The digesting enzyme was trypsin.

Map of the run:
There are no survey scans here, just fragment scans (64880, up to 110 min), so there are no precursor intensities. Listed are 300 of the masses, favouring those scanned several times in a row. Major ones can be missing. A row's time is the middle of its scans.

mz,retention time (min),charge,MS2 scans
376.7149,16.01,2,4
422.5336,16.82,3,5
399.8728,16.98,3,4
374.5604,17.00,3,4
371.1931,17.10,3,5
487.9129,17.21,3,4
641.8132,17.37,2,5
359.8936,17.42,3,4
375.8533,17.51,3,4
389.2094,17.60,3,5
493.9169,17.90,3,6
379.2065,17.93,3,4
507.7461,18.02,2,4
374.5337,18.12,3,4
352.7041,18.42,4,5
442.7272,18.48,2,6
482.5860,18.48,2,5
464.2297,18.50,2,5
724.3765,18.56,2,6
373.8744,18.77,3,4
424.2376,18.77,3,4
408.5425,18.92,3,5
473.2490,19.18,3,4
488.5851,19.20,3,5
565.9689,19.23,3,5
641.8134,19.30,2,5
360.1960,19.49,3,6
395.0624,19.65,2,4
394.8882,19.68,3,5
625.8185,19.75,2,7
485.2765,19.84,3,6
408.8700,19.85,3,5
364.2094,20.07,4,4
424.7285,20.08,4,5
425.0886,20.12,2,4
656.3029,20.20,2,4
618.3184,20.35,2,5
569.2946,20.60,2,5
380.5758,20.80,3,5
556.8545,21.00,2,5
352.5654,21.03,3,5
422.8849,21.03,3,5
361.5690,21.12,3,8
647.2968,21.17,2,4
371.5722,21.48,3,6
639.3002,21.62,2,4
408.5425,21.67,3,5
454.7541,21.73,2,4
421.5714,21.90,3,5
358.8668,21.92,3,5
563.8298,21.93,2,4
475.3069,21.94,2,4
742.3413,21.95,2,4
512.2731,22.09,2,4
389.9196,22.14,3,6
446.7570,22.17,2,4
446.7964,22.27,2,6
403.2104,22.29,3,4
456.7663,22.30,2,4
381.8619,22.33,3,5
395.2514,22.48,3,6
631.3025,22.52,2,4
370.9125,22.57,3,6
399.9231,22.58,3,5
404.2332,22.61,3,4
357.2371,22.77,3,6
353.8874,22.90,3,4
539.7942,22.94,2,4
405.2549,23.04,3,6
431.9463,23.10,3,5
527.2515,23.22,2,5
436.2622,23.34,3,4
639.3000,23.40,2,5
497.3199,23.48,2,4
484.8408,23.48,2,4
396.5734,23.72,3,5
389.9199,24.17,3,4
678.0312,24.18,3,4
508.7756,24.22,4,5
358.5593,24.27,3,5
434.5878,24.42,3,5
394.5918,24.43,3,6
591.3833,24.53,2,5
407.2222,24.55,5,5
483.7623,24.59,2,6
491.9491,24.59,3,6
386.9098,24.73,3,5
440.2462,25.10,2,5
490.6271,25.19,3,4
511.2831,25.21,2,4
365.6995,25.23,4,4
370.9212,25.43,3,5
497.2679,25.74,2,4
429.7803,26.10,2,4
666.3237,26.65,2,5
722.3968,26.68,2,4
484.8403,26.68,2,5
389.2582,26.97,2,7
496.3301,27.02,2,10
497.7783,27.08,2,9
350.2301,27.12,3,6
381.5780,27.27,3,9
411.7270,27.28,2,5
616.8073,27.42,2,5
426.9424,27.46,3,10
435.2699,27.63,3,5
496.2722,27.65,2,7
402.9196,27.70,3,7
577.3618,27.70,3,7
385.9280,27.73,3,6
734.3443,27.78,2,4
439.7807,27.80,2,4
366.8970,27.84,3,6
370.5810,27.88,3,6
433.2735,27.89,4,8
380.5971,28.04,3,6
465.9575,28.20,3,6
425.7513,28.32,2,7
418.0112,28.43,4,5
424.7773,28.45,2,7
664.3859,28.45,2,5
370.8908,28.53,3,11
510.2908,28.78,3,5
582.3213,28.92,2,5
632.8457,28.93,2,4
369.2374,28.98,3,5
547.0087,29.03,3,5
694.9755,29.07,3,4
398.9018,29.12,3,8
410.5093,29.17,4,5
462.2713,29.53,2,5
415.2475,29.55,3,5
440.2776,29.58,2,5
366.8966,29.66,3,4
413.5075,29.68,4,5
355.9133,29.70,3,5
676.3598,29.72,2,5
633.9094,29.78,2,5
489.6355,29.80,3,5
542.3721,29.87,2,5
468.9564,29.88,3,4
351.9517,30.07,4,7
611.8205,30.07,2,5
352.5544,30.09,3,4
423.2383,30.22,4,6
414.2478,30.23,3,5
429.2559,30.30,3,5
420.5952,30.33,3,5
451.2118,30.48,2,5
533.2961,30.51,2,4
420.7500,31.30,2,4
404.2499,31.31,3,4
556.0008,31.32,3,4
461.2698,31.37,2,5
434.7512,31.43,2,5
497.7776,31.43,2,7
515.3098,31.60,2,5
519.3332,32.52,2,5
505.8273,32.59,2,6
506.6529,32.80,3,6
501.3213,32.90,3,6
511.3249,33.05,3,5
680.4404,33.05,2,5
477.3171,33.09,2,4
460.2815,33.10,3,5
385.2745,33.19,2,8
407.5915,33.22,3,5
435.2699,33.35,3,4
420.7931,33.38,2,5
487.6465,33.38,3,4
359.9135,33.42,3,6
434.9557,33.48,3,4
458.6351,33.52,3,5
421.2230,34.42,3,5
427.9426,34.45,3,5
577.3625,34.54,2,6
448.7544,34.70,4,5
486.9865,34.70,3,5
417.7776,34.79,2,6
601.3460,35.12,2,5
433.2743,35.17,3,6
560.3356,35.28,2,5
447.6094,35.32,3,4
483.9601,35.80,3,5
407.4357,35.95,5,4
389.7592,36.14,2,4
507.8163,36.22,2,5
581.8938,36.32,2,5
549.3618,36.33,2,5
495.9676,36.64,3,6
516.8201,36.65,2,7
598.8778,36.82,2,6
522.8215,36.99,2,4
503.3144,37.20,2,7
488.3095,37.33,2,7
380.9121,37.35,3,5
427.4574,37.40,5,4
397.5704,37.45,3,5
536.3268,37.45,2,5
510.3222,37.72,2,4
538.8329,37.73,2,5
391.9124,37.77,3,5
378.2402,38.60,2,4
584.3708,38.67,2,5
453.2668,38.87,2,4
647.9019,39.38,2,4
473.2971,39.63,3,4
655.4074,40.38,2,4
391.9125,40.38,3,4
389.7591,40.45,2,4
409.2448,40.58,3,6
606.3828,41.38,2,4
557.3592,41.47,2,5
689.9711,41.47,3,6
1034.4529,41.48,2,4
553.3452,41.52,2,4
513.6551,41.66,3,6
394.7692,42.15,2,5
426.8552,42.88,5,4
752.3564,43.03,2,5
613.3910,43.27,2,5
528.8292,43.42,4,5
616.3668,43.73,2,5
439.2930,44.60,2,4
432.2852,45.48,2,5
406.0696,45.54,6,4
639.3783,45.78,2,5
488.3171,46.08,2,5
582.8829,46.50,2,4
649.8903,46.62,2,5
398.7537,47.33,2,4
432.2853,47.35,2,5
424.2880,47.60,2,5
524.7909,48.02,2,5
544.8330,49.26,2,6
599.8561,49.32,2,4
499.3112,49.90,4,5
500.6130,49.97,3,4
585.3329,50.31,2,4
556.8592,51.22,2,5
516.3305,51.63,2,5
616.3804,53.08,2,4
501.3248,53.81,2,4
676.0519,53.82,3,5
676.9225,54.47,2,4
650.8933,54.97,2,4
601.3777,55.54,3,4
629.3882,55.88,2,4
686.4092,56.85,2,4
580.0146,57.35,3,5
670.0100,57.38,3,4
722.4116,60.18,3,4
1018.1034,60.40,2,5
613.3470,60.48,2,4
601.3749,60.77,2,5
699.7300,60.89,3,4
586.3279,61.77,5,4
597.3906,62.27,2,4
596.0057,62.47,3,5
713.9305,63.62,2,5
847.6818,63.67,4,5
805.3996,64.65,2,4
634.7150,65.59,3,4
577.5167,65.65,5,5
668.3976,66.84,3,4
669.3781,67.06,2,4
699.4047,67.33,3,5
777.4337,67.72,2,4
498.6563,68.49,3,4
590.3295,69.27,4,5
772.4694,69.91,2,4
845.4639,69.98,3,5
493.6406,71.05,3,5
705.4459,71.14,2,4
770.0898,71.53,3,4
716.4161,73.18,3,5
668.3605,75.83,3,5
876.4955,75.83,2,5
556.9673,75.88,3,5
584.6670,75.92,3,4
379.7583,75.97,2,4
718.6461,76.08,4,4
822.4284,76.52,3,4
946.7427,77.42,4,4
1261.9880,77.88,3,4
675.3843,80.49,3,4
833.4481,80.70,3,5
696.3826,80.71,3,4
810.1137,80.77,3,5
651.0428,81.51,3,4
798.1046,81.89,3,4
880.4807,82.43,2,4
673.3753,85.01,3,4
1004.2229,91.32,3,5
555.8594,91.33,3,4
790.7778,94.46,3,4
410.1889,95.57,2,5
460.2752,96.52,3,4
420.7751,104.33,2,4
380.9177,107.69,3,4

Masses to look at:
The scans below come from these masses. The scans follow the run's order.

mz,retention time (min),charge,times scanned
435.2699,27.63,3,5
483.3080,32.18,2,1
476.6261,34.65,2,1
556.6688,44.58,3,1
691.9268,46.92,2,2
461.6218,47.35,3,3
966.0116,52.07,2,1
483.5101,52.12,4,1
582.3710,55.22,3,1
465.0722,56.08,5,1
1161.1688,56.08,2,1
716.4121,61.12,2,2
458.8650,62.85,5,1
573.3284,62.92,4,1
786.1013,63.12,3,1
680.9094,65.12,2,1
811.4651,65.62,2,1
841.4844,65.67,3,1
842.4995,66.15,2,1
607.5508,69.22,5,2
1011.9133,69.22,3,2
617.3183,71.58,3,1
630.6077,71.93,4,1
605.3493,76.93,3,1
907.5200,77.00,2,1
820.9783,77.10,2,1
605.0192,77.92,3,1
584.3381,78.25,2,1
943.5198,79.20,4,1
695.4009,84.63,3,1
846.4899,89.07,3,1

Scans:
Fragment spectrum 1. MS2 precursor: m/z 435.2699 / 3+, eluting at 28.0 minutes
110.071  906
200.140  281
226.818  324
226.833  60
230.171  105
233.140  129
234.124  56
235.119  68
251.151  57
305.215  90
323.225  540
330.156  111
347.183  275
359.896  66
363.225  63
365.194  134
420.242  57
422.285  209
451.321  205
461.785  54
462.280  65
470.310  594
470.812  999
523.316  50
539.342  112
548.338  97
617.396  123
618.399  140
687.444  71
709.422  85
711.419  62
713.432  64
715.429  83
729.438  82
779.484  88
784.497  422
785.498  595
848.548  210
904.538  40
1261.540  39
Interpreted peaks: no ion series assigned
Peptide: no reliable match

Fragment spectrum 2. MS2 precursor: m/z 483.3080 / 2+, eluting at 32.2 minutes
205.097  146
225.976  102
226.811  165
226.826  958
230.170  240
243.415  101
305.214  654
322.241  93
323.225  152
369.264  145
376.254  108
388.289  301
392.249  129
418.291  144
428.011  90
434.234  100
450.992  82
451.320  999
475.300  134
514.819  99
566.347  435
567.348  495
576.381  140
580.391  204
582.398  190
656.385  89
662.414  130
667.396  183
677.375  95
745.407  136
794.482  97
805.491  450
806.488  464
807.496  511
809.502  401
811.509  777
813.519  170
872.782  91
Interpreted peaks: no ion series assigned
Peptide: unassigned

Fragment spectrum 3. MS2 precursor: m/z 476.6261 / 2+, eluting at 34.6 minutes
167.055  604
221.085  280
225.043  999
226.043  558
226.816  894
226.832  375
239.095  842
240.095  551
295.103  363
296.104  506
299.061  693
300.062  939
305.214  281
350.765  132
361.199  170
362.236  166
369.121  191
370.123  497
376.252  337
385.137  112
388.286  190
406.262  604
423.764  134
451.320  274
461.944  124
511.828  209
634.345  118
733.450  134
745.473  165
Interpreted peaks: no ion series assigned
Peptide: none found

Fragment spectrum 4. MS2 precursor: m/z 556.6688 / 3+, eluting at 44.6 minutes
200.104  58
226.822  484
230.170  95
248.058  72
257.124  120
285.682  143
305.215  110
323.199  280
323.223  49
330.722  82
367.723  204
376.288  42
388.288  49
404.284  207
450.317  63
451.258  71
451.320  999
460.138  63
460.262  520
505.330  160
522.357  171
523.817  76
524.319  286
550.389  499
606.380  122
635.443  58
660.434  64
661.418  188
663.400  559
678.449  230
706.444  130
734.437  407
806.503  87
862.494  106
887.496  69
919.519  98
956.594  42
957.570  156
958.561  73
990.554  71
Interpreted peaks: {"451.320": "y_1 +K[+304.2071]", "550.389": "y_2 +V", "678.449": "y_3 +Q", "806.503": "y_5 +GA", "404.284": "b_1 +[+304.2071]-V", "505.330": "b_2 +T", "606.380": "b_3 +T", "663.400": "b_4 +G", "734.437": "b_5 +A", "862.494": "b_6 +Q", "919.519": "b_7 +G", "990.554": "b_8 +A", "660.434": "y_3-H2O", "661.418": "y_3-NH3", "376.288": "a_1", "706.444": "a_5", "200.104": "internal AQ", "257.124": "internal GAQ", "305.215": "tag ion"}
Peptide: [+304.2071]-VTTGAQGAQVK[+304.2071] (0.99)

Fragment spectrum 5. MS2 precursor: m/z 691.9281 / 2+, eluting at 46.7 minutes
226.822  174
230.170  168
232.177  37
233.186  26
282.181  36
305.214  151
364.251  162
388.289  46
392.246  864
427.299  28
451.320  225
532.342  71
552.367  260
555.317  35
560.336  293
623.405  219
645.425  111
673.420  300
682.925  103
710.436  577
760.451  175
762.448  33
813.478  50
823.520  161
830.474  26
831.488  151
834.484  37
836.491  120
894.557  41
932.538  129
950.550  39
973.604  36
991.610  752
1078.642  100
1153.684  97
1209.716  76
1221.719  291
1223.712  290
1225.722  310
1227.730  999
Interpreted peaks: {"451.320": "y_1 +K[+304.2071]", "552.367": "y_2 +T", "623.405": "y_3 +A", "710.436": "y_4 +S", "823.520": "y_5 +I", "894.557": "y_6 +A", "991.610": "y_7 +P", "392.246": "b_1 +[+304.2071]-S", "560.336": "b_3 +PA", "673.420": "b_4 +I", "760.451": "b_5 +S", "831.488": "b_6 +A", "932.538": "b_7 +T", "973.604": "y_7-H2O", "813.478": "b_6-H2O", "364.251": "a_1", "532.342": "a_3", "645.425": "a_4", "682.925": "parent-H2O++", "282.181": "internal PAI", "305.214": "tag ion"}
Peptide: [+304.2071]-SPAISATK[+304.2071] (0.99)

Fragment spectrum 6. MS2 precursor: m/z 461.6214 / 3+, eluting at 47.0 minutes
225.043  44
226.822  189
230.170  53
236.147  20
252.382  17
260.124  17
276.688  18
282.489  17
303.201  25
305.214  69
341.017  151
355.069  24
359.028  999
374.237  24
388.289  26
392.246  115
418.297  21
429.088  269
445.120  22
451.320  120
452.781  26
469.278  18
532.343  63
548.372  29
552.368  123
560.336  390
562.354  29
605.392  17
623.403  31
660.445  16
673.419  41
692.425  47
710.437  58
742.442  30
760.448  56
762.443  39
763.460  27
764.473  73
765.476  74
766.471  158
Same neutral mass as scan 5, in a different charge state and at about the same time. Shared peaks include scan 5's b_1, b_3, b_4, b_5, y_1, y_2, y_3 and y_4.
Interpreted peaks: {"451.320": "y_1 +K[+304.2071]", "552.368": "y_2 +T", "276.688": "y_2++", "623.403": "y_3 +A", "710.437": "y_4 +S", "392.246": "b_1 +[+304.2071]-S", "560.336": "b_3 +PA", "673.419": "b_4 +I", "760.448": "b_5 +S", "605.392": "y_3-H2O", "303.201": "y_3-H2O++", "692.425": "y_4-H2O", "742.442": "b_5-H2O", "532.343": "a_3", "260.124": "internal SAT", "305.214": "tag ion"}
Peptide: [+304.2071]-SPAISATK[+304.2071] (0.99)

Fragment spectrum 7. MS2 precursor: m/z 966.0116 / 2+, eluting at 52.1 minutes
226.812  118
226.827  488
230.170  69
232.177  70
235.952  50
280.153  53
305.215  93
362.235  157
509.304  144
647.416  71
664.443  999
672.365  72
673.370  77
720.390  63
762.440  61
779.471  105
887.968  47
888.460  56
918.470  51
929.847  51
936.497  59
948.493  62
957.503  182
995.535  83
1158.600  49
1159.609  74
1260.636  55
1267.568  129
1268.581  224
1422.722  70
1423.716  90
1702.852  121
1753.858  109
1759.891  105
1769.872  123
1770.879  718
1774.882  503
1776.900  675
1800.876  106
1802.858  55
Interpreted peaks: {"664.443": "y_3 +GK[+304.2071]R", "779.471": "y_4 +D", "995.535": "y_6 +SE", "1158.600": "y_7 +Y", "1422.722": "y_9 +YT", "362.235": "b_1 +[+304.2071]-G", "509.304": "b_2 +F", "672.365": "b_3 +Y", "936.497": "b_5 +TY", "1267.568": "b_8 +SED", "647.416": "y_3-NH3", "762.440": "y_4-NH3", "918.470": "b_5-H2O", "957.503": "parent-NH3++", "305.215": "tag ion", "1423.716": "y_9 isotope"}
Peptide: [+304.2071]-GFYTYSEDGK[+304.2071]R (0.99)

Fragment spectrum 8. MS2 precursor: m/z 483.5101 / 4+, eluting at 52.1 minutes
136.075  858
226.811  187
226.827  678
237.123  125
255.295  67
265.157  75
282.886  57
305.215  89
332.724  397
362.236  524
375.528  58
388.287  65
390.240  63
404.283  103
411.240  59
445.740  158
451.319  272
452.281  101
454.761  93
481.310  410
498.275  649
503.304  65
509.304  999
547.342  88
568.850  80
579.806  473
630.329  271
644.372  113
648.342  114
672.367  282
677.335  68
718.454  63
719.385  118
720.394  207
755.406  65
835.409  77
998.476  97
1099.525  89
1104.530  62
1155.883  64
The same neutral mass as scan 7, in a different charge state and at about the same time. The peaks in common include that scan's b_1, b_2 and b_3.
Interpreted peaks: {"332.724": "y_3++ +GK[+304.2071]R", "390.240": "y_4++ +D", "454.761": "y_5++ +E", "498.275": "y_6++ +S", "579.806": "y_7++ +Y", "630.329": "y_8++ +T", "362.236": "b_1 +[+304.2071]-G", "509.304": "b_2 +F", "672.367": "b_3 +Y", "755.406": "b_4-H2O", "481.310": "a_2", "644.372": "a_3", "136.075": "imm(Y)", "305.215": "tag ion"}
Peptide: [+304.2071]-GFYTYSEDGK[+304.2071]R (0.99)

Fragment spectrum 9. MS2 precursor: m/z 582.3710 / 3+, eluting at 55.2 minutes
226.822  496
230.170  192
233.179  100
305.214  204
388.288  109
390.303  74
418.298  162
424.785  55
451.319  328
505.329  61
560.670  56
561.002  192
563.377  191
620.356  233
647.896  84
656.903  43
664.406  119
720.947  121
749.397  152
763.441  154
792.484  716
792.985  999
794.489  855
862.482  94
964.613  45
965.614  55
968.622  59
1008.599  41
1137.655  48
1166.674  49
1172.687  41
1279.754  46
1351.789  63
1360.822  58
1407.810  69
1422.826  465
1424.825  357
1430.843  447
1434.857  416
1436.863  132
Interpreted peaks: {"451.319": "y_1 +K[+304.2071]", "563.377": "y_4++ +EIK[+304.2071]", "664.406": "y_6++ +SD", "418.298": "b_1 +[+304.2071]-L", "505.329": "b_2 +S", "620.356": "b_3 +D", "749.397": "b_4 +E", "862.482": "b_5 +I", "647.896": "b_6++ +K[+304.2071]", "390.303": "a_1", "305.214": "tag ion"}
Peptide: [+304.2071]-LSDEIK[+304.2071]K[+304.2071] (0.90) or [+304.2071]-LSDELK[+304.2071]K[+304.2071] (0.10)

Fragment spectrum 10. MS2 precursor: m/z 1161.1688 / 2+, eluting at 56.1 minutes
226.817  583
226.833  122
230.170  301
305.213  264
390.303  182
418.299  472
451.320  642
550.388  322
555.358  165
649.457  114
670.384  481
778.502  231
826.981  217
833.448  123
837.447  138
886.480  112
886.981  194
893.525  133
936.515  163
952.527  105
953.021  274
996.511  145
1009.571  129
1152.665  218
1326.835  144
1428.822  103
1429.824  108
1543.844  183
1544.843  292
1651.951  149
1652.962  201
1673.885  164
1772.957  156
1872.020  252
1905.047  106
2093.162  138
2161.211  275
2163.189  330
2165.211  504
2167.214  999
Interpreted peaks: {"451.320": "y_1 +K[+304.2071]", "550.388": "y_2 +V", "649.457": "y_3 +V", "778.502": "y_4 +E", "893.525": "y_5 +D", "1651.951": "y_8 +YYK[+304.2071]", "952.527": "y_10++ +HD", "418.299": "b_1 +[+304.2071]-L", "555.358": "b_2 +H", "670.384": "b_3 +D", "833.448": "b_4 +Y", "996.511": "b_5 +Y", "1428.822": "b_6 +K[+304.2071]", "1543.844": "b_7 +D", "886.480": "b_9++ +EV", "390.303": "a_1", "1152.665": "parent-NH3++", "305.213": "tag ion", "886.981": "b_9++ isotope", "1429.824": "b_6 isotope", "1544.843": "b_7 isotope", "1652.962": "y_8 isotope"}
Peptide: [+304.2071]-LHDYYK[+304.2071]DEVVK[+304.2071] (0.99)

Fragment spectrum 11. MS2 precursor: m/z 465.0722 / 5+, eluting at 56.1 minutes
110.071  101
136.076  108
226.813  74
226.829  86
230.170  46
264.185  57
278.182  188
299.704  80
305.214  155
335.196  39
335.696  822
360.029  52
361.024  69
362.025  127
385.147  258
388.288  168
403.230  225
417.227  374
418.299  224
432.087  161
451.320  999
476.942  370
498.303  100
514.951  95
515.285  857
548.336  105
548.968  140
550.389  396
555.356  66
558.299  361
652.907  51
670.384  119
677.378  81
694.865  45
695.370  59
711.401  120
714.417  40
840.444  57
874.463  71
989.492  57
Same neutral mass as scan 10, in a different charge state and at about the same time. Recurring here: scan 10's b_1, b_2, b_3, y_1 and y_2.
Interpreted peaks: {"451.320": "y_1 +K[+304.2071]", "550.389": "y_2 +V", "418.299": "b_1 +[+304.2071]-L", "555.356": "b_2 +H", "278.182": "b_2++", "670.384": "b_3 +D", "335.696": "b_3++", "417.227": "b_4++ +Y", "476.942": "b_6+++ +YK[+304.2071]", "515.285": "b_7+++ +D", "558.299": "b_8+++ +E", "548.336": "internal K[+304.2071]D", "677.378": "internal K[+304.2071]DE", "711.401": "internal YK[+304.2071]D", "840.444": "internal YK[+304.2071]DE", "874.463": "internal DYYK[+304.2071]", "110.071": "imm(H)", "136.076": "imm(Y)", "305.214": "tag ion"}
Peptide: [+304.2071]-LHDYYK[+304.2071]DEVVK[+304.2071] (0.99)

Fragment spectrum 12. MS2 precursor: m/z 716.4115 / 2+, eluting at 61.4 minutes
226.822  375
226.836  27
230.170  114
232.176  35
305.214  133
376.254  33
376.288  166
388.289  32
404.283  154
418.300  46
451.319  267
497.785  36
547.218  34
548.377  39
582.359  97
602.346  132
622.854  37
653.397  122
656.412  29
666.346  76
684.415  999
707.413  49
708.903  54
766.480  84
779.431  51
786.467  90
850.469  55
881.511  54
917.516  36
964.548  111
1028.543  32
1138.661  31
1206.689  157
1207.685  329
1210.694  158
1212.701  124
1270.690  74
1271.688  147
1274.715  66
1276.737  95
Interpreted peaks: {"451.319": "y_1 +K[+304.2071]", "582.359": "y_2 +M", "653.397": "y_3 +A", "766.480": "y_4 +L", "881.511": "y_5 +D", "1028.543": "y_6 +M[+15.9949]", "404.283": "b_1 +[+304.2071]-V", "666.346": "b_3 +M[+15.9949]D", "779.431": "b_4 +L", "850.469": "b_5 +A", "964.548": "y_6-CH4SO", "602.346": "b_3-CH4SO", "786.467": "b_5-CH4SO", "376.288": "a_1", "684.415": "parent-CH4SO++", "707.413": "parent-H2O++", "305.214": "tag ion"}
Peptide: [+304.2071]-VM[+15.9949]DLAMK[+304.2071] (0.99)

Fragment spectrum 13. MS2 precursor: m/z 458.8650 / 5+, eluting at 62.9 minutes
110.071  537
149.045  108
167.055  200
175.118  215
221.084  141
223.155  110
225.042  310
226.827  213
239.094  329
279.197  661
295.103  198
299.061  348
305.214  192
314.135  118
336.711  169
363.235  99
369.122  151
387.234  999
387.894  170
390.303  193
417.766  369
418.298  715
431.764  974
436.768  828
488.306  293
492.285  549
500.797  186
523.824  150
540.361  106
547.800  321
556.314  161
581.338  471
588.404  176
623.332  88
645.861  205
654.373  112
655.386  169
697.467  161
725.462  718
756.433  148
Interpreted peaks: {"175.118": "y_1 +R", "279.197": "y_4++ +ILR", "336.711": "y_5++ +D", "387.234": "y_6++ +T", "436.768": "y_7++ +V", "500.797": "y_8++ +Q", "418.298": "b_1 +[+304.2071]-L", "588.404": "b_3 +IG", "725.462": "b_4 +H", "363.235": "b_4++", "431.764": "b_5++ +H", "488.306": "b_6++ +I", "523.824": "b_7++ +A", "581.338": "b_8++ +D", "387.894": "b_8+++", "645.861": "b_9++ +E", "540.361": "y_4-NH3", "655.386": "y_5-NH3", "756.433": "y_6-NH3", "492.285": "y_8-NH3++", "556.314": "y_9-H2O++", "390.303": "a_1", "697.467": "a_4", "110.071": "imm(H)", "305.214": "tag ion"}
Peptide: [+304.2071]-LIGHHIADEQVTDILRR (0.99)

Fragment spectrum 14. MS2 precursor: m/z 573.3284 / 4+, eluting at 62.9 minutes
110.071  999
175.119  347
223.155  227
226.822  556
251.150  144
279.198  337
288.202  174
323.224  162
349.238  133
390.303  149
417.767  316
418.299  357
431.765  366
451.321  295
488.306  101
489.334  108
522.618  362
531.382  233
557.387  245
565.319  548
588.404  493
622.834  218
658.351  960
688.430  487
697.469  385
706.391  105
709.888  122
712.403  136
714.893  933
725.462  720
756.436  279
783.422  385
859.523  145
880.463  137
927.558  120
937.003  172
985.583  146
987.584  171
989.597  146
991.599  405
The same neutral mass as scan 13, in a different charge state and at about the same time. Recurring here: that scan's b_1, b_3, b_4, b_5++, b_6++, y_1 and y_4++.
Interpreted peaks: {"175.119": "y_1 +R", "557.387": "y_4 +ILR", "279.198": "y_4++", "565.319": "y_9++", "622.834": "y_10++ +D", "658.351": "y_11++ +A", "714.893": "y_12++ +I", "783.422": "y_13++ +H", "522.618": "y_13+++", "880.463": "y_15++ +GH", "937.003": "y_16++ +I", "418.299": "b_1 +[+304.2071]-L", "531.382": "b_2 +I", "588.404": "b_3 +G", "725.462": "b_4 +H", "431.765": "b_5++ +H", "488.306": "b_6++ +I", "709.888": "b_10++", "756.436": "y_6-NH3", "390.303": "a_1", "697.469": "a_4", "223.155": "internal HI-CO", "251.150": "internal HI", "110.071": "imm(H)"}
Peptide: [+304.2071]-LIGHHIADEQVTDILRR (0.99)

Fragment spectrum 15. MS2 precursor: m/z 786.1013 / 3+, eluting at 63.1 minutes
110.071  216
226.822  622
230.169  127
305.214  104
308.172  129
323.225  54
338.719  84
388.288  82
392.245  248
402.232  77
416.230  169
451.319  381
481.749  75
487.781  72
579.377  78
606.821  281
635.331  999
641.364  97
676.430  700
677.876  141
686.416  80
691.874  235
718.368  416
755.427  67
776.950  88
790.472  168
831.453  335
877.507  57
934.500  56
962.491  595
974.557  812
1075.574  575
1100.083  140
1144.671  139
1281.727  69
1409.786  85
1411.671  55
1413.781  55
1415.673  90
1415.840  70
Interpreted peaks: {"451.319": "y_1 +K[+304.2071]", "579.377": "y_2 +Q", "676.430": "y_3 +P", "338.719": "y_3++", "790.472": "y_4 +N", "877.507": "y_5 +S", "974.557": "y_6 +P", "487.781": "y_6++", "1144.671": "y_8 +GL", "1281.727": "y_9 +H", "641.364": "y_9++", "934.500": "y_15++", "392.245": "b_1 +[+304.2071]-S", "718.368": "b_5", "831.453": "b_6 +I", "962.491": "b_7 +M", "1075.574": "b_8 +I", "606.821": "b_9++ +H", "635.331": "b_10++ +G", "691.874": "b_11++ +L", "308.172": "internal IHG", "110.071": "imm(H)", "305.214": "tag ion"}
Peptide: [+304.2071]-SPGGDIMIHGLPSNPQK[+304.2071] (0.99)

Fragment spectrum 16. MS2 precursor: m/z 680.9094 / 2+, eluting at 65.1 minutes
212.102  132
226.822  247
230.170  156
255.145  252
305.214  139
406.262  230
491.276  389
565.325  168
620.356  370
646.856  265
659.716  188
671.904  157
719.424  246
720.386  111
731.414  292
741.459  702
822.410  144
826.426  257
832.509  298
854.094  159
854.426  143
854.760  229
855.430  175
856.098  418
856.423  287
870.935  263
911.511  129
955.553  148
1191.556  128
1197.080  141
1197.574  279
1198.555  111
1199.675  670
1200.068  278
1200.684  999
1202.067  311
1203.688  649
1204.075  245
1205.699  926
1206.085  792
Interpreted peaks: {"741.459": "y_7", "955.553": "y_9 +VD", "406.262": "b_1 +[+304.2071]-T", "620.356": "b_3 +VD", "719.424": "b_4 +V", "832.509": "b_5 +L", "255.145": "y_2-NH3", "671.904": "parent-H2O++", "305.214": "tag ion"}
Peptide: [+304.2071]-TVDVLIGSPR (0.90)

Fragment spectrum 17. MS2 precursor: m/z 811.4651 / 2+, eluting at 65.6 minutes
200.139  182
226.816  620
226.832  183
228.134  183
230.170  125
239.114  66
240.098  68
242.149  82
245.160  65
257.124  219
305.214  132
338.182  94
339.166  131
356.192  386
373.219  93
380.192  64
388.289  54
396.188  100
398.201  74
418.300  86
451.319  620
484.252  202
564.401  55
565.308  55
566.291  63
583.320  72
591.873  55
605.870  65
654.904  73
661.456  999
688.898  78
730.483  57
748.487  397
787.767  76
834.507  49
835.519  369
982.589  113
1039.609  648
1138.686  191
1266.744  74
Interpreted peaks: {"451.319": "y_1 +K[+304.2071]", "564.401": "y_2 +L", "661.456": "y_3 +P", "748.487": "y_4 +S", "835.519": "y_5 +S", "982.589": "y_6 +F", "1039.609": "y_7 +G", "1138.686": "y_8 +V", "1266.744": "y_9 +Q", "228.134": "b_2 +NL", "356.192": "b_3 +Q", "484.252": "b_4 +Q", "583.320": "b_5 +V", "730.483": "y_4-H2O", "688.898": "y_10-H2O++", "338.182": "b_3-H2O", "339.166": "b_3-NH3", "565.308": "b_5-H2O", "566.291": "b_5-NH3", "200.139": "a_2", "242.149": "internal LQ", "257.124": "internal QQ", "305.214": "tag ion"}
Peptide: NLQQVGFSSPLK[+304.2071] (0.99)

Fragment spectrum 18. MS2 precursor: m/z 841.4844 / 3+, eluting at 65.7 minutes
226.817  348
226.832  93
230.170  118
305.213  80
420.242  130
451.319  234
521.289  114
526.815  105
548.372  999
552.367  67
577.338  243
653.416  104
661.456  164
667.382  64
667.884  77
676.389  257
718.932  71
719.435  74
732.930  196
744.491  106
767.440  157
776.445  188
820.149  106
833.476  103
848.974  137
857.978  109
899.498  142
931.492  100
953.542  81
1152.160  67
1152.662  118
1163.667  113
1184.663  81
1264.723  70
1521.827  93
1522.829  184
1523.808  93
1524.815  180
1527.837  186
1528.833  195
Interpreted peaks: {"451.319": "y_1 +K[+304.2071]", "548.372": "y_2 +P", "661.456": "y_3 +L", "526.815": "b_4++", "577.338": "b_5++ +T", "676.389": "b_7++ +PT", "732.930": "b_8++ +L", "776.445": "b_9++ +S", "857.978": "b_10++ +Y", "931.492": "b_11++ +M[+15.9949]", "744.491": "y_4-CH4SO", "667.382": "b_7-H2O++", "767.440": "b_9-H2O++", "848.974": "b_10-H2O++", "820.149": "parent-CH4SO+++", "305.213": "tag ion", "667.884": "b_7-H2O++ isotope"}
Peptide: [+304.2071]-K[+304.2071]GEETPTLSYM[+15.9949]LPK[+304.2071] (0.99)
Looks chimeric with: [+304.2071]-DTPINWTTK[+304.2071] (2+, m/z 842.48): b_2 521.289, y_2 552.367, y_3 653.416, y_5 953.542, y_7 1163.667, y_8 1264.723

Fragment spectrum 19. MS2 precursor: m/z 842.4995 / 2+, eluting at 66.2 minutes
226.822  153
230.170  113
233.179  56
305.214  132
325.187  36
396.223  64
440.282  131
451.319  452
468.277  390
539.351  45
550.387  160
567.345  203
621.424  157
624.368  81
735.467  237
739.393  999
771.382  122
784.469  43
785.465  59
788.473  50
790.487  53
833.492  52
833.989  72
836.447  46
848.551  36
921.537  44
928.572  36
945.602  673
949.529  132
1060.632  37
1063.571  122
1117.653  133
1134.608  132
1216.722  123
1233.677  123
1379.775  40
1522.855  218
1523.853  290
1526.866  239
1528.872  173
Interpreted peaks: {"451.319": "y_1 +K[+304.2071]", "550.387": "y_2 +V", "621.424": "y_3 +A", "735.467": "y_4 +N", "848.551": "y_5 +I", "945.602": "y_6 +P", "1060.632": "y_7 +D", "1117.653": "y_8 +G", "1216.722": "y_9 +V", "468.277": "b_1 +[+304.2071]-Y", "567.345": "b_2 +V", "624.368": "b_3 +G", "739.393": "b_4 +D", "836.447": "b_5 +P", "949.529": "b_6 +I", "1063.571": "b_7 +N", "1134.608": "b_8 +A", "1233.677": "b_9 +V", "928.572": "y_6-NH3", "440.282": "a_1", "539.351": "a_2", "921.537": "a_6", "833.492": "parent-H2O++", "833.989": "parent-NH3++", "325.187": "internal PIN", "396.223": "internal PINA", "305.214": "tag ion"}
Peptide: [+304.2071]-YVGDPINAVK[+304.2071] (0.99)

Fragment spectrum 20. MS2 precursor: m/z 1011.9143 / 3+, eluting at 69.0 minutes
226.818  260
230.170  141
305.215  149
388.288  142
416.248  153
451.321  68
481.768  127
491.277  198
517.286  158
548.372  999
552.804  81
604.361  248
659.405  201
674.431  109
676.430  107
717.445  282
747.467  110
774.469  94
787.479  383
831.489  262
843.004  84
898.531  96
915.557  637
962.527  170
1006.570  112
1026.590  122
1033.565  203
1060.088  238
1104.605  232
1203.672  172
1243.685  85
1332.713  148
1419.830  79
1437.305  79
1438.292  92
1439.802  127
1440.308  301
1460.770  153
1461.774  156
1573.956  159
Interpreted peaks: {"451.321": "y_1 +K[+304.2071]", "548.372": "y_2 +P", "676.430": "y_3 +Q", "747.467": "y_4 +A", "915.557": "y_6 +PA", "674.431": "y_7++ +K[+304.2071]", "1573.956": "y_9 +PE", "787.479": "y_9++", "491.277": "b_2 +[+304.2071]-GE", "604.361": "b_3 +I", "717.445": "b_4 +L", "774.469": "b_5 +G", "831.489": "b_6 +G", "962.527": "b_7 +M", "1033.565": "b_8 +A", "1104.605": "b_9 +A", "1203.672": "b_10 +V", "1332.713": "b_11 +E", "1460.770": "b_12 +Q", "1060.088": "b_15++ +PEK[+304.2071]", "1243.685": "b_19++", "659.405": "y_3-NH3", "898.531": "y_6-NH3", "843.004": "y_10-NH3++", "305.215": "tag ion", "1461.774": "b_12 isotope"}
Peptide: [+304.2071]-GEILGGMAAVEQPEK[+304.2071]PAAQPK[+304.2071] (0.99)

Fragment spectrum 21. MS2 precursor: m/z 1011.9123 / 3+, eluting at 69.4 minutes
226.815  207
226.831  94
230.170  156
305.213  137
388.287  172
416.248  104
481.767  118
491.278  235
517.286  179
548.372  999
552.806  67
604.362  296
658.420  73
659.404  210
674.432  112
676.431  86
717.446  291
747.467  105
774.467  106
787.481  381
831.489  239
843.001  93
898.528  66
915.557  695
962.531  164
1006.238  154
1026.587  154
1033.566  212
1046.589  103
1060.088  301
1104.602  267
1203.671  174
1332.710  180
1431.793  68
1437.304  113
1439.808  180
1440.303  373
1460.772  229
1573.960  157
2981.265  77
Same precursor as scan 20 and at about the same time. The peaks in common include that scan's b_15++, y_2, y_3, y_4, y_6, y_7++, y_9 and y_9++.
Interpreted peaks: {"548.372": "y_2 +PK[+304.2071]", "676.431": "y_3 +Q", "747.467": "y_4 +A", "915.557": "y_6 +PA", "674.432": "y_7++ +K[+304.2071]", "1573.960": "y_9 +PE", "787.481": "y_9++", "491.278": "b_2 +[+304.2071]-GE", "604.362": "b_3 +I", "717.446": "b_4 +L", "774.467": "b_5 +G", "831.489": "b_6 +G", "962.531": "b_7 +M", "1033.566": "b_8 +A", "1104.602": "b_9 +A", "1203.671": "b_10 +V", "1332.710": "b_11 +E", "1460.772": "b_12 +Q", "1060.088": "b_15++ +PEK[+304.2071]", "658.420": "y_3-H2O", "659.404": "y_3-NH3", "898.528": "y_6-NH3", "843.001": "y_10-NH3++", "1006.238": "parent-NH3+++", "305.213": "tag ion"}
Peptide: [+304.2071]-GEILGGMAAVEQPEK[+304.2071]PAAQPK[+304.2071] (0.99)

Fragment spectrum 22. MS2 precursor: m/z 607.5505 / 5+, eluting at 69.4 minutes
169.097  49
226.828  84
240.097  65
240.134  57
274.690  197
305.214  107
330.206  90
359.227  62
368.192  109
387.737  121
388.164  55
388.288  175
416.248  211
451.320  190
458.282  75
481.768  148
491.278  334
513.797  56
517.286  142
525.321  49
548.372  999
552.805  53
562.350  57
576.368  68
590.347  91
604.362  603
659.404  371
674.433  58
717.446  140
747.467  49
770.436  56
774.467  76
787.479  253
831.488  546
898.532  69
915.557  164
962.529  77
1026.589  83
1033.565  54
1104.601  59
The same neutral mass as scan 21, at another charge and at about the same time. The peaks in common include scan 21's b_7, b_8, b_9, y_2, y_4, y_6, y_7++ and y_9++.
Interpreted peaks: {"451.320": "y_1 +K[+304.2071]", "548.372": "y_2 +P", "274.690": "y_2++", "747.467": "y_4 +AQ", "915.557": "y_6 +PA", "458.282": "y_6++", "674.433": "y_7++ +K[+304.2071]", "787.479": "y_9++ +PE", "525.321": "y_9+++", "491.278": "b_2 +[+304.2071]-GE", "604.362": "b_3 +I", "717.446": "b_4 +L", "774.467": "b_5 +G", "831.488": "b_6 +G", "962.529": "b_7 +M", "1033.565": "b_8 +A", "1104.601": "b_9 +A", "659.404": "y_3-NH3", "330.206": "y_3-NH3++", "898.532": "y_6-NH3", "576.368": "a_3", "169.097": "internal PA", "240.134": "internal PAA", "368.192": "internal PAAQ", "562.350": "internal EK[+304.2071]", "305.214": "tag ion"}
Peptide: [+304.2071]-GEILGGMAAVEQPEK[+304.2071]PAAQPK[+304.2071] (0.99)

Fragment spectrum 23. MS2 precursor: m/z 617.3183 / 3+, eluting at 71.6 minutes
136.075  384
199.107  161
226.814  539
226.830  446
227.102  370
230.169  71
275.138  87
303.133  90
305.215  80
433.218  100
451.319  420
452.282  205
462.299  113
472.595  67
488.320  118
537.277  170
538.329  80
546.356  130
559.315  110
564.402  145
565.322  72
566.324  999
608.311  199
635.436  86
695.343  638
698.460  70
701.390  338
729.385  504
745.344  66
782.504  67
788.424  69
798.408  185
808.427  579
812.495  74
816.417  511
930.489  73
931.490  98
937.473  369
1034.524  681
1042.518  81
Interpreted peaks: {"537.277": "y_4", "608.311": "y_5 +A", "695.343": "y_6 +S", "808.427": "y_7 +L", "937.473": "y_8 +E", "1034.524": "y_9 +P", "452.282": "b_1 +[+304.2071]-F", "566.324": "b_2 +N", "729.385": "b_3 +Y", "816.417": "b_4 +S", "1042.518": "b_6 +PE", "433.218": "y_3-NH3", "798.408": "b_4-H2O", "538.329": "a_2", "701.390": "a_3", "788.424": "a_4", "199.107": "internal PE-CO", "227.102": "internal PE", "136.075": "imm(Y)", "305.215": "tag ion"}
Peptide: [+304.2071]-FNYSPELSASFQR (0.99)

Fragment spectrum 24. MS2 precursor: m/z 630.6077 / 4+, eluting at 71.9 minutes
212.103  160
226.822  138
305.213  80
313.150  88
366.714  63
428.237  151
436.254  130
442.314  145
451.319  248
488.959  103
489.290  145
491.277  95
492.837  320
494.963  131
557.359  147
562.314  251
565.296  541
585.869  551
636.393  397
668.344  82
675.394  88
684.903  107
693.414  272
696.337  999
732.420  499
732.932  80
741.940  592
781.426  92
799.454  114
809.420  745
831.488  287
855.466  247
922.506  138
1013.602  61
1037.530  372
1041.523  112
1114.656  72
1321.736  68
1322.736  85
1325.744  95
Interpreted peaks: {"451.319": "y_1 +K[+304.2071]", "442.314": "y_2++ +K[+304.2071]", "492.837": "y_3++ +T", "557.359": "y_4++ +E", "585.869": "y_5++ +G", "636.393": "y_6++ +T", "693.414": "y_7++ +N", "741.940": "y_8++ +P", "494.963": "y_8+++", "799.454": "y_9++ +D", "436.254": "b_1 +[+304.2071]-M", "565.296": "b_2 +E", "696.337": "b_3 +M", "809.420": "b_4 +L", "922.506": "b_5 +I", "1037.530": "b_6 +D", "684.903": "y_7-NH3++", "732.932": "y_8-H2O++", "668.344": "a_3", "781.426": "a_4", "212.103": "internal PN", "313.150": "internal PNT", "305.213": "tag ion"}
Peptide: [+304.2071]-MEMLIDPNTGETK[+304.2071]K[+304.2071] (0.99)

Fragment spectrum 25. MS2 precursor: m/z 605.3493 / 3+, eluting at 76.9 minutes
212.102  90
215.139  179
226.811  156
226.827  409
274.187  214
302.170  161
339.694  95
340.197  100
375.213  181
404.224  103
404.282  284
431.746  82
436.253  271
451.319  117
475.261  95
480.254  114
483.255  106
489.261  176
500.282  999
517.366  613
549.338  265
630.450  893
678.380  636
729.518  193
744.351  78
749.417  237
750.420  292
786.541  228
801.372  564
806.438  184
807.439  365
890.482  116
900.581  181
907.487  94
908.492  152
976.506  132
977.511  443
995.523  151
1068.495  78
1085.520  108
Interpreted peaks: {"274.187": "y_2 +VR", "500.282": "y_4 +PE", "744.351": "y_6 +Q[+0.9840]D", "801.372": "y_7 +G", "1085.520": "y_10 +GNL", "404.282": "b_1 +[+304.2071]-V", "517.366": "b_2 +I", "630.450": "b_3 +L", "729.518": "b_4 +V", "786.541": "b_5 +G", "900.581": "b_6 +N", "483.255": "y_4-NH3", "1068.495": "y_10-NH3"}
Peptide: [+304.2071]-VILVGNLGQ[+0.9840]DPEVR (0.98)

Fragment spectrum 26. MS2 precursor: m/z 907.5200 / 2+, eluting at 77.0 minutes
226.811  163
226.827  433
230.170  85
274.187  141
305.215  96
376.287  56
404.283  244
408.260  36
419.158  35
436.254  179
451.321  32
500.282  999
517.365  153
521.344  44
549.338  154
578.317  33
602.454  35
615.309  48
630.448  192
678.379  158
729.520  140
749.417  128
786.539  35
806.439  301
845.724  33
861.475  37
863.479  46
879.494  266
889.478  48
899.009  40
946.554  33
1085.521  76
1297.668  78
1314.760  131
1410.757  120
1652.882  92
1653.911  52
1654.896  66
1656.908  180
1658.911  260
Same neutral mass as scan 25, in a different charge state and at about the same time. Shared peaks include scan 25's b_1, b_2, b_3, b_4, b_5, y_2, y_4 and y_10.
Interpreted peaks: {"274.187": "y_2 +VR", "500.282": "y_4 +PE", "615.309": "y_5 +D", "1085.521": "y_10", "1297.668": "y_12 +LV", "1410.757": "y_13 +I", "404.283": "b_1 +[+304.2071]-V", "517.365": "b_2 +I", "630.448": "b_3 +L", "729.520": "b_4 +V", "786.539": "b_5 +G", "1314.760": "b_10", "376.287": "a_1", "602.454": "a_3", "899.009": "parent-NH3++", "305.215": "tag ion"}
Peptide: [+304.2071]-VILVGNLGQ[+0.9840]DPEVR (0.75) or [+304.2071]-VILVGN[+0.9840]LGQDPEVR (0.20)

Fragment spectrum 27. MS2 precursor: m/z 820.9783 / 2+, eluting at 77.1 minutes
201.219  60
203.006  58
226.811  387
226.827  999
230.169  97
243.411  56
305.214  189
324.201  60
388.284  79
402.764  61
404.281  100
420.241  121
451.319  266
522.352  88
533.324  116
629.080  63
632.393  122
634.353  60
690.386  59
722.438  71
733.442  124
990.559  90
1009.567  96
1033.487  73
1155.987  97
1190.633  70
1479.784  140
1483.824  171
Interpreted peaks: {"451.319": "y_1 +K[+304.2071]", "522.352": "y_2 +A", "722.438": "y_4 +AE", "1009.567": "y_6 +TW", "420.241": "b_1 +[+304.2071]-D", "533.324": "b_2 +L", "632.393": "b_3 +V", "733.442": "b_4 +T", "990.559": "b_6 +WA", "1190.633": "b_8 +EA", "305.214": "tag ion"}
Peptide: [+304.2071]-DLVTWAEAK[+304.2071] (0.99)

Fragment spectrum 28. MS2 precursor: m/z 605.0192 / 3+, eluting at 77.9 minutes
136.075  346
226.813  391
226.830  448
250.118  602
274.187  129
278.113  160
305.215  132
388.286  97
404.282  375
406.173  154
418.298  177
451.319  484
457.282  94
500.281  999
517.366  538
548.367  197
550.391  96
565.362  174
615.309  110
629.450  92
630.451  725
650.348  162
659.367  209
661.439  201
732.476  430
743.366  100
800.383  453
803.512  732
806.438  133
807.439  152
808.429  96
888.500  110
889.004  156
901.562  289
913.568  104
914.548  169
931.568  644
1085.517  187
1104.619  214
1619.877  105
Relative to scan 25, the neutral mass is about 0.99 Da lighter. Shared peaks include that scan's b_1, b_2, b_3, y_2 and y_4. Moved by the same mass: scan 25's y_6 to 743.366, y_7 to 800.383.
Interpreted peaks: {"274.187": "y_2 +VR", "500.281": "y_4 +PE", "615.309": "y_5 +D", "743.366": "y_6 +Q", "800.383": "y_7 +G", "404.282": "b_1 +[+304.2071]-V", "517.366": "b_2 +I", "630.451": "b_3 +L", "305.215": "tag ion"}
Peptide: [+304.2071]-VILVGNLGQDPEVR (0.99)

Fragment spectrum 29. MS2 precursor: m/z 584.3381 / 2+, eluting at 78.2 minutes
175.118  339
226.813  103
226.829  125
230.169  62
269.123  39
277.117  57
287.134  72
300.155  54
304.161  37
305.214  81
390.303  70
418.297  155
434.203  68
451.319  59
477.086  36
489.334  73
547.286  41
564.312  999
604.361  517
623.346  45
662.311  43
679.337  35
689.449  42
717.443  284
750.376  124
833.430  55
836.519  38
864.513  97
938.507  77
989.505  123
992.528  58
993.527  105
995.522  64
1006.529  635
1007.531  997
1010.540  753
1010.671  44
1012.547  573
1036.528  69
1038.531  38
Interpreted peaks: {"175.118": "y_1 +R", "304.161": "y_2 +E", "564.312": "y_4 +LF", "679.337": "y_5 +D", "750.376": "y_6 +A", "418.297": "b_1 +[+304.2071]-I", "489.334": "b_2 +A", "604.361": "b_3 +D", "717.443": "b_4 +L", "864.513": "b_5 +F", "287.134": "y_2-NH3", "434.203": "y_3-NH3", "547.286": "y_4-NH3", "662.311": "y_5-NH3", "390.303": "a_1", "689.449": "a_4", "836.519": "a_5", "277.117": "internal FE", "300.155": "internal ADL", "305.214": "tag ion"}
Peptide: [+304.2071]-IADLFER (0.99)

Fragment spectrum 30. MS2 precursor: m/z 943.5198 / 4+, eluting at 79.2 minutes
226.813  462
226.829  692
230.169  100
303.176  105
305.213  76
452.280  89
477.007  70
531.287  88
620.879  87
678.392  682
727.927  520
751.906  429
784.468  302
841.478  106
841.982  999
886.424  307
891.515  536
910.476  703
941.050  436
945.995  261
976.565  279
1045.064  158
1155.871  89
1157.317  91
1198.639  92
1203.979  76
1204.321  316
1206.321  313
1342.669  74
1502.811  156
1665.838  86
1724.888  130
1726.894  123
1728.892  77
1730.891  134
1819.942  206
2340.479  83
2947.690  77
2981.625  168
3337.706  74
Interpreted peaks: {"303.176": "y_3 +GAR", "531.287": "y_5 +VE", "886.424": "y_8 +PEE", "1502.811": "y_11 +PSK[+304.2071]", "751.906": "y_11++", "1819.942": "y_14 +PGY", "910.476": "y_14++", "945.995": "y_15++ +A", "1045.064": "y_17++ +VV", "452.280": "b_1 +[+304.2071]-F", "620.879": "b_5++", "678.392": "b_6++ +D", "727.927": "b_7++ +V", "784.468": "b_8++ +I", "841.982": "b_9++ +D", "891.515": "b_10++ +V", "941.050": "b_11++ +V", "976.565": "b_12++ +A", "305.213": "tag ion"}
Peptide: [+304.2071]-FLK[+304.2071]ENDVIDVVAPGYPSK[+304.2071]PEEVEGAR (0.90)

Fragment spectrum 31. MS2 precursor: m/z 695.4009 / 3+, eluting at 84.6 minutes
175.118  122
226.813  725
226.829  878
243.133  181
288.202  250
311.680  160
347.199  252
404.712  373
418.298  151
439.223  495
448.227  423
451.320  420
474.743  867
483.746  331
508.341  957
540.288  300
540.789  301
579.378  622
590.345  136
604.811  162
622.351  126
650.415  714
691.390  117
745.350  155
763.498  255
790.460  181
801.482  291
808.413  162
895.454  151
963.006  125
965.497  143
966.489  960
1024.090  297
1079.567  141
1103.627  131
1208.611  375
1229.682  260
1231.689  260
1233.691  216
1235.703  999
Interpreted peaks: {"451.320": "y_1 +K[+304.2071]", "508.341": "y_2 +G", "579.378": "y_3 +A", "650.415": "y_4 +A", "763.498": "y_5 +I", "622.351": "b_3 +[+304.2071]-M[+15.9949]LG", "808.413": "b_5 +AD", "895.454": "b_6 +S", "966.489": "b_7 +A", "1079.567": "b_8 +L", "1208.611": "b_9 +E"}
Peptide: [+304.2071]-M[+15.9949]LGADSALEIIAAGK[+304.2071] (0.99)
Looks chimeric with: [+304.2071]-GIDTVLAELR (2+, m/z 695.91): y_1 175.118, y_2 288.202, b_3 590.345, b_4 691.390, b_5 790.460, y_7 801.482, b_8 1103.627

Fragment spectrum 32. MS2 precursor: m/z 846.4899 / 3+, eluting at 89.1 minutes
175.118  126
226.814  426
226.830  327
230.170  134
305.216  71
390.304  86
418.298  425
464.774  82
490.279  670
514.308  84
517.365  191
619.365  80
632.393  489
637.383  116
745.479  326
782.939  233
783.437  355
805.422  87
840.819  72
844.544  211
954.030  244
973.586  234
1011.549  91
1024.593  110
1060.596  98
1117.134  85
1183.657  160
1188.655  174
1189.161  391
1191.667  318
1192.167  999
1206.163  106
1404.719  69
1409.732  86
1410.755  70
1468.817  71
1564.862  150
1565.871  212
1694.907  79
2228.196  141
Interpreted peaks: {"175.118": "y_1 +R", "490.279": "y_4 +ALM", "805.422": "y_7 +TVD", "619.365": "y_8++ +K[+304.2071]", "1564.862": "y_11 +PTE", "782.939": "y_11++", "418.298": "b_1 +[+304.2071]-L", "517.365": "b_2 +V", "632.393": "b_3 +D", "745.479": "b_4 +I", "844.544": "b_5 +V", "973.586": "b_6 +E", "1024.593": "b_13++", "390.304": "a_1", "840.819": "parent-NH3+++", "305.216": "tag ion", "783.437": "y_11++ isotope", "1565.871": "y_11 isotope"}
Peptide: [+304.2071]-LVDIVEPTEK[+304.2071]TVDALMR (0.99)

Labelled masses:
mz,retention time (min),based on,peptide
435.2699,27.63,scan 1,unlabelled
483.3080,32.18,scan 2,unlabelled
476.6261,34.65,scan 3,unlabelled
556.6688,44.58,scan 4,[+304.2071]-VTTGAQGAQVK[+304.2071]
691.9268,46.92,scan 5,[+304.2071]-SPAISATK[+304.2071]
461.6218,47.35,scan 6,[+304.2071]-SPAISATK[+304.2071]
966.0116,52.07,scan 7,[+304.2071]-GFYTYSEDGK[+304.2071]R
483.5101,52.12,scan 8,[+304.2071]-GFYTYSEDGK[+304.2071]R
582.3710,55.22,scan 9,[+304.2071]-LSDEIK[+304.2071]K[+304.2071]
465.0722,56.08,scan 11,[+304.2071]-LHDYYK[+304.2071]DEVVK[+304.2071]
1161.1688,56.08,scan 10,[+304.2071]-LHDYYK[+304.2071]DEVVK[+304.2071]
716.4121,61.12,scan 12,[+304.2071]-VM[+15.9949]DLAMK[+304.2071]
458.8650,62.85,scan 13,[+304.2071]-LIGHHIADEQVTDILRR
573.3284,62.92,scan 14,[+304.2071]-LIGHHIADEQVTDILRR
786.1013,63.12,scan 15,[+304.2071]-SPGGDIMIHGLPSNPQK[+304.2071]
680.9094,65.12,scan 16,[+304.2071]-TVDVLIGSPR
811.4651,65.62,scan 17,NLQQVGFSSPLK[+304.2071]
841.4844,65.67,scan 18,[+304.2071]-K[+304.2071]GEETPTLSYM[+15.9949]LPK[+304.2071]
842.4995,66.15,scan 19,[+304.2071]-YVGDPINAVK[+304.2071]
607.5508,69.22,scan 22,[+304.2071]-GEILGGMAAVEQPEK[+304.2071]PAAQPK[+304.2071]
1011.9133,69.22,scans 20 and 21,[+304.2071]-GEILGGMAAVEQPEK[+304.2071]PAAQPK[+304.2071]
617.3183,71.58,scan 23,[+304.2071]-FNYSPELSASFQR
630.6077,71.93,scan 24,[+304.2071]-MEMLIDPNTGETK[+304.2071]K[+304.2071]
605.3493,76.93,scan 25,[+304.2071]-VILVGNLGQ[+0.9840]DPEVR
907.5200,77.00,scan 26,[+304.2071]-VILVGNLGQ[+0.9840]DPEVR (site uncertain)
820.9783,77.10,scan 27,[+304.2071]-DLVTWAEAK[+304.2071]
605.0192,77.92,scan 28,[+304.2071]-VILVGNLGQDPEVR
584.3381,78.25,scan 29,[+304.2071]-IADLFER
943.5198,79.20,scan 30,[+304.2071]-FLK[+304.2071]ENDVIDVVAPGYPSK[+304.2071]PEEVEGAR
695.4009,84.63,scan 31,[+304.2071]-M[+15.9949]LGADSALEIIAAGK[+304.2071]
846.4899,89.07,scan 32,[+304.2071]-LVDIVEPTEK[+304.2071]TVDALMR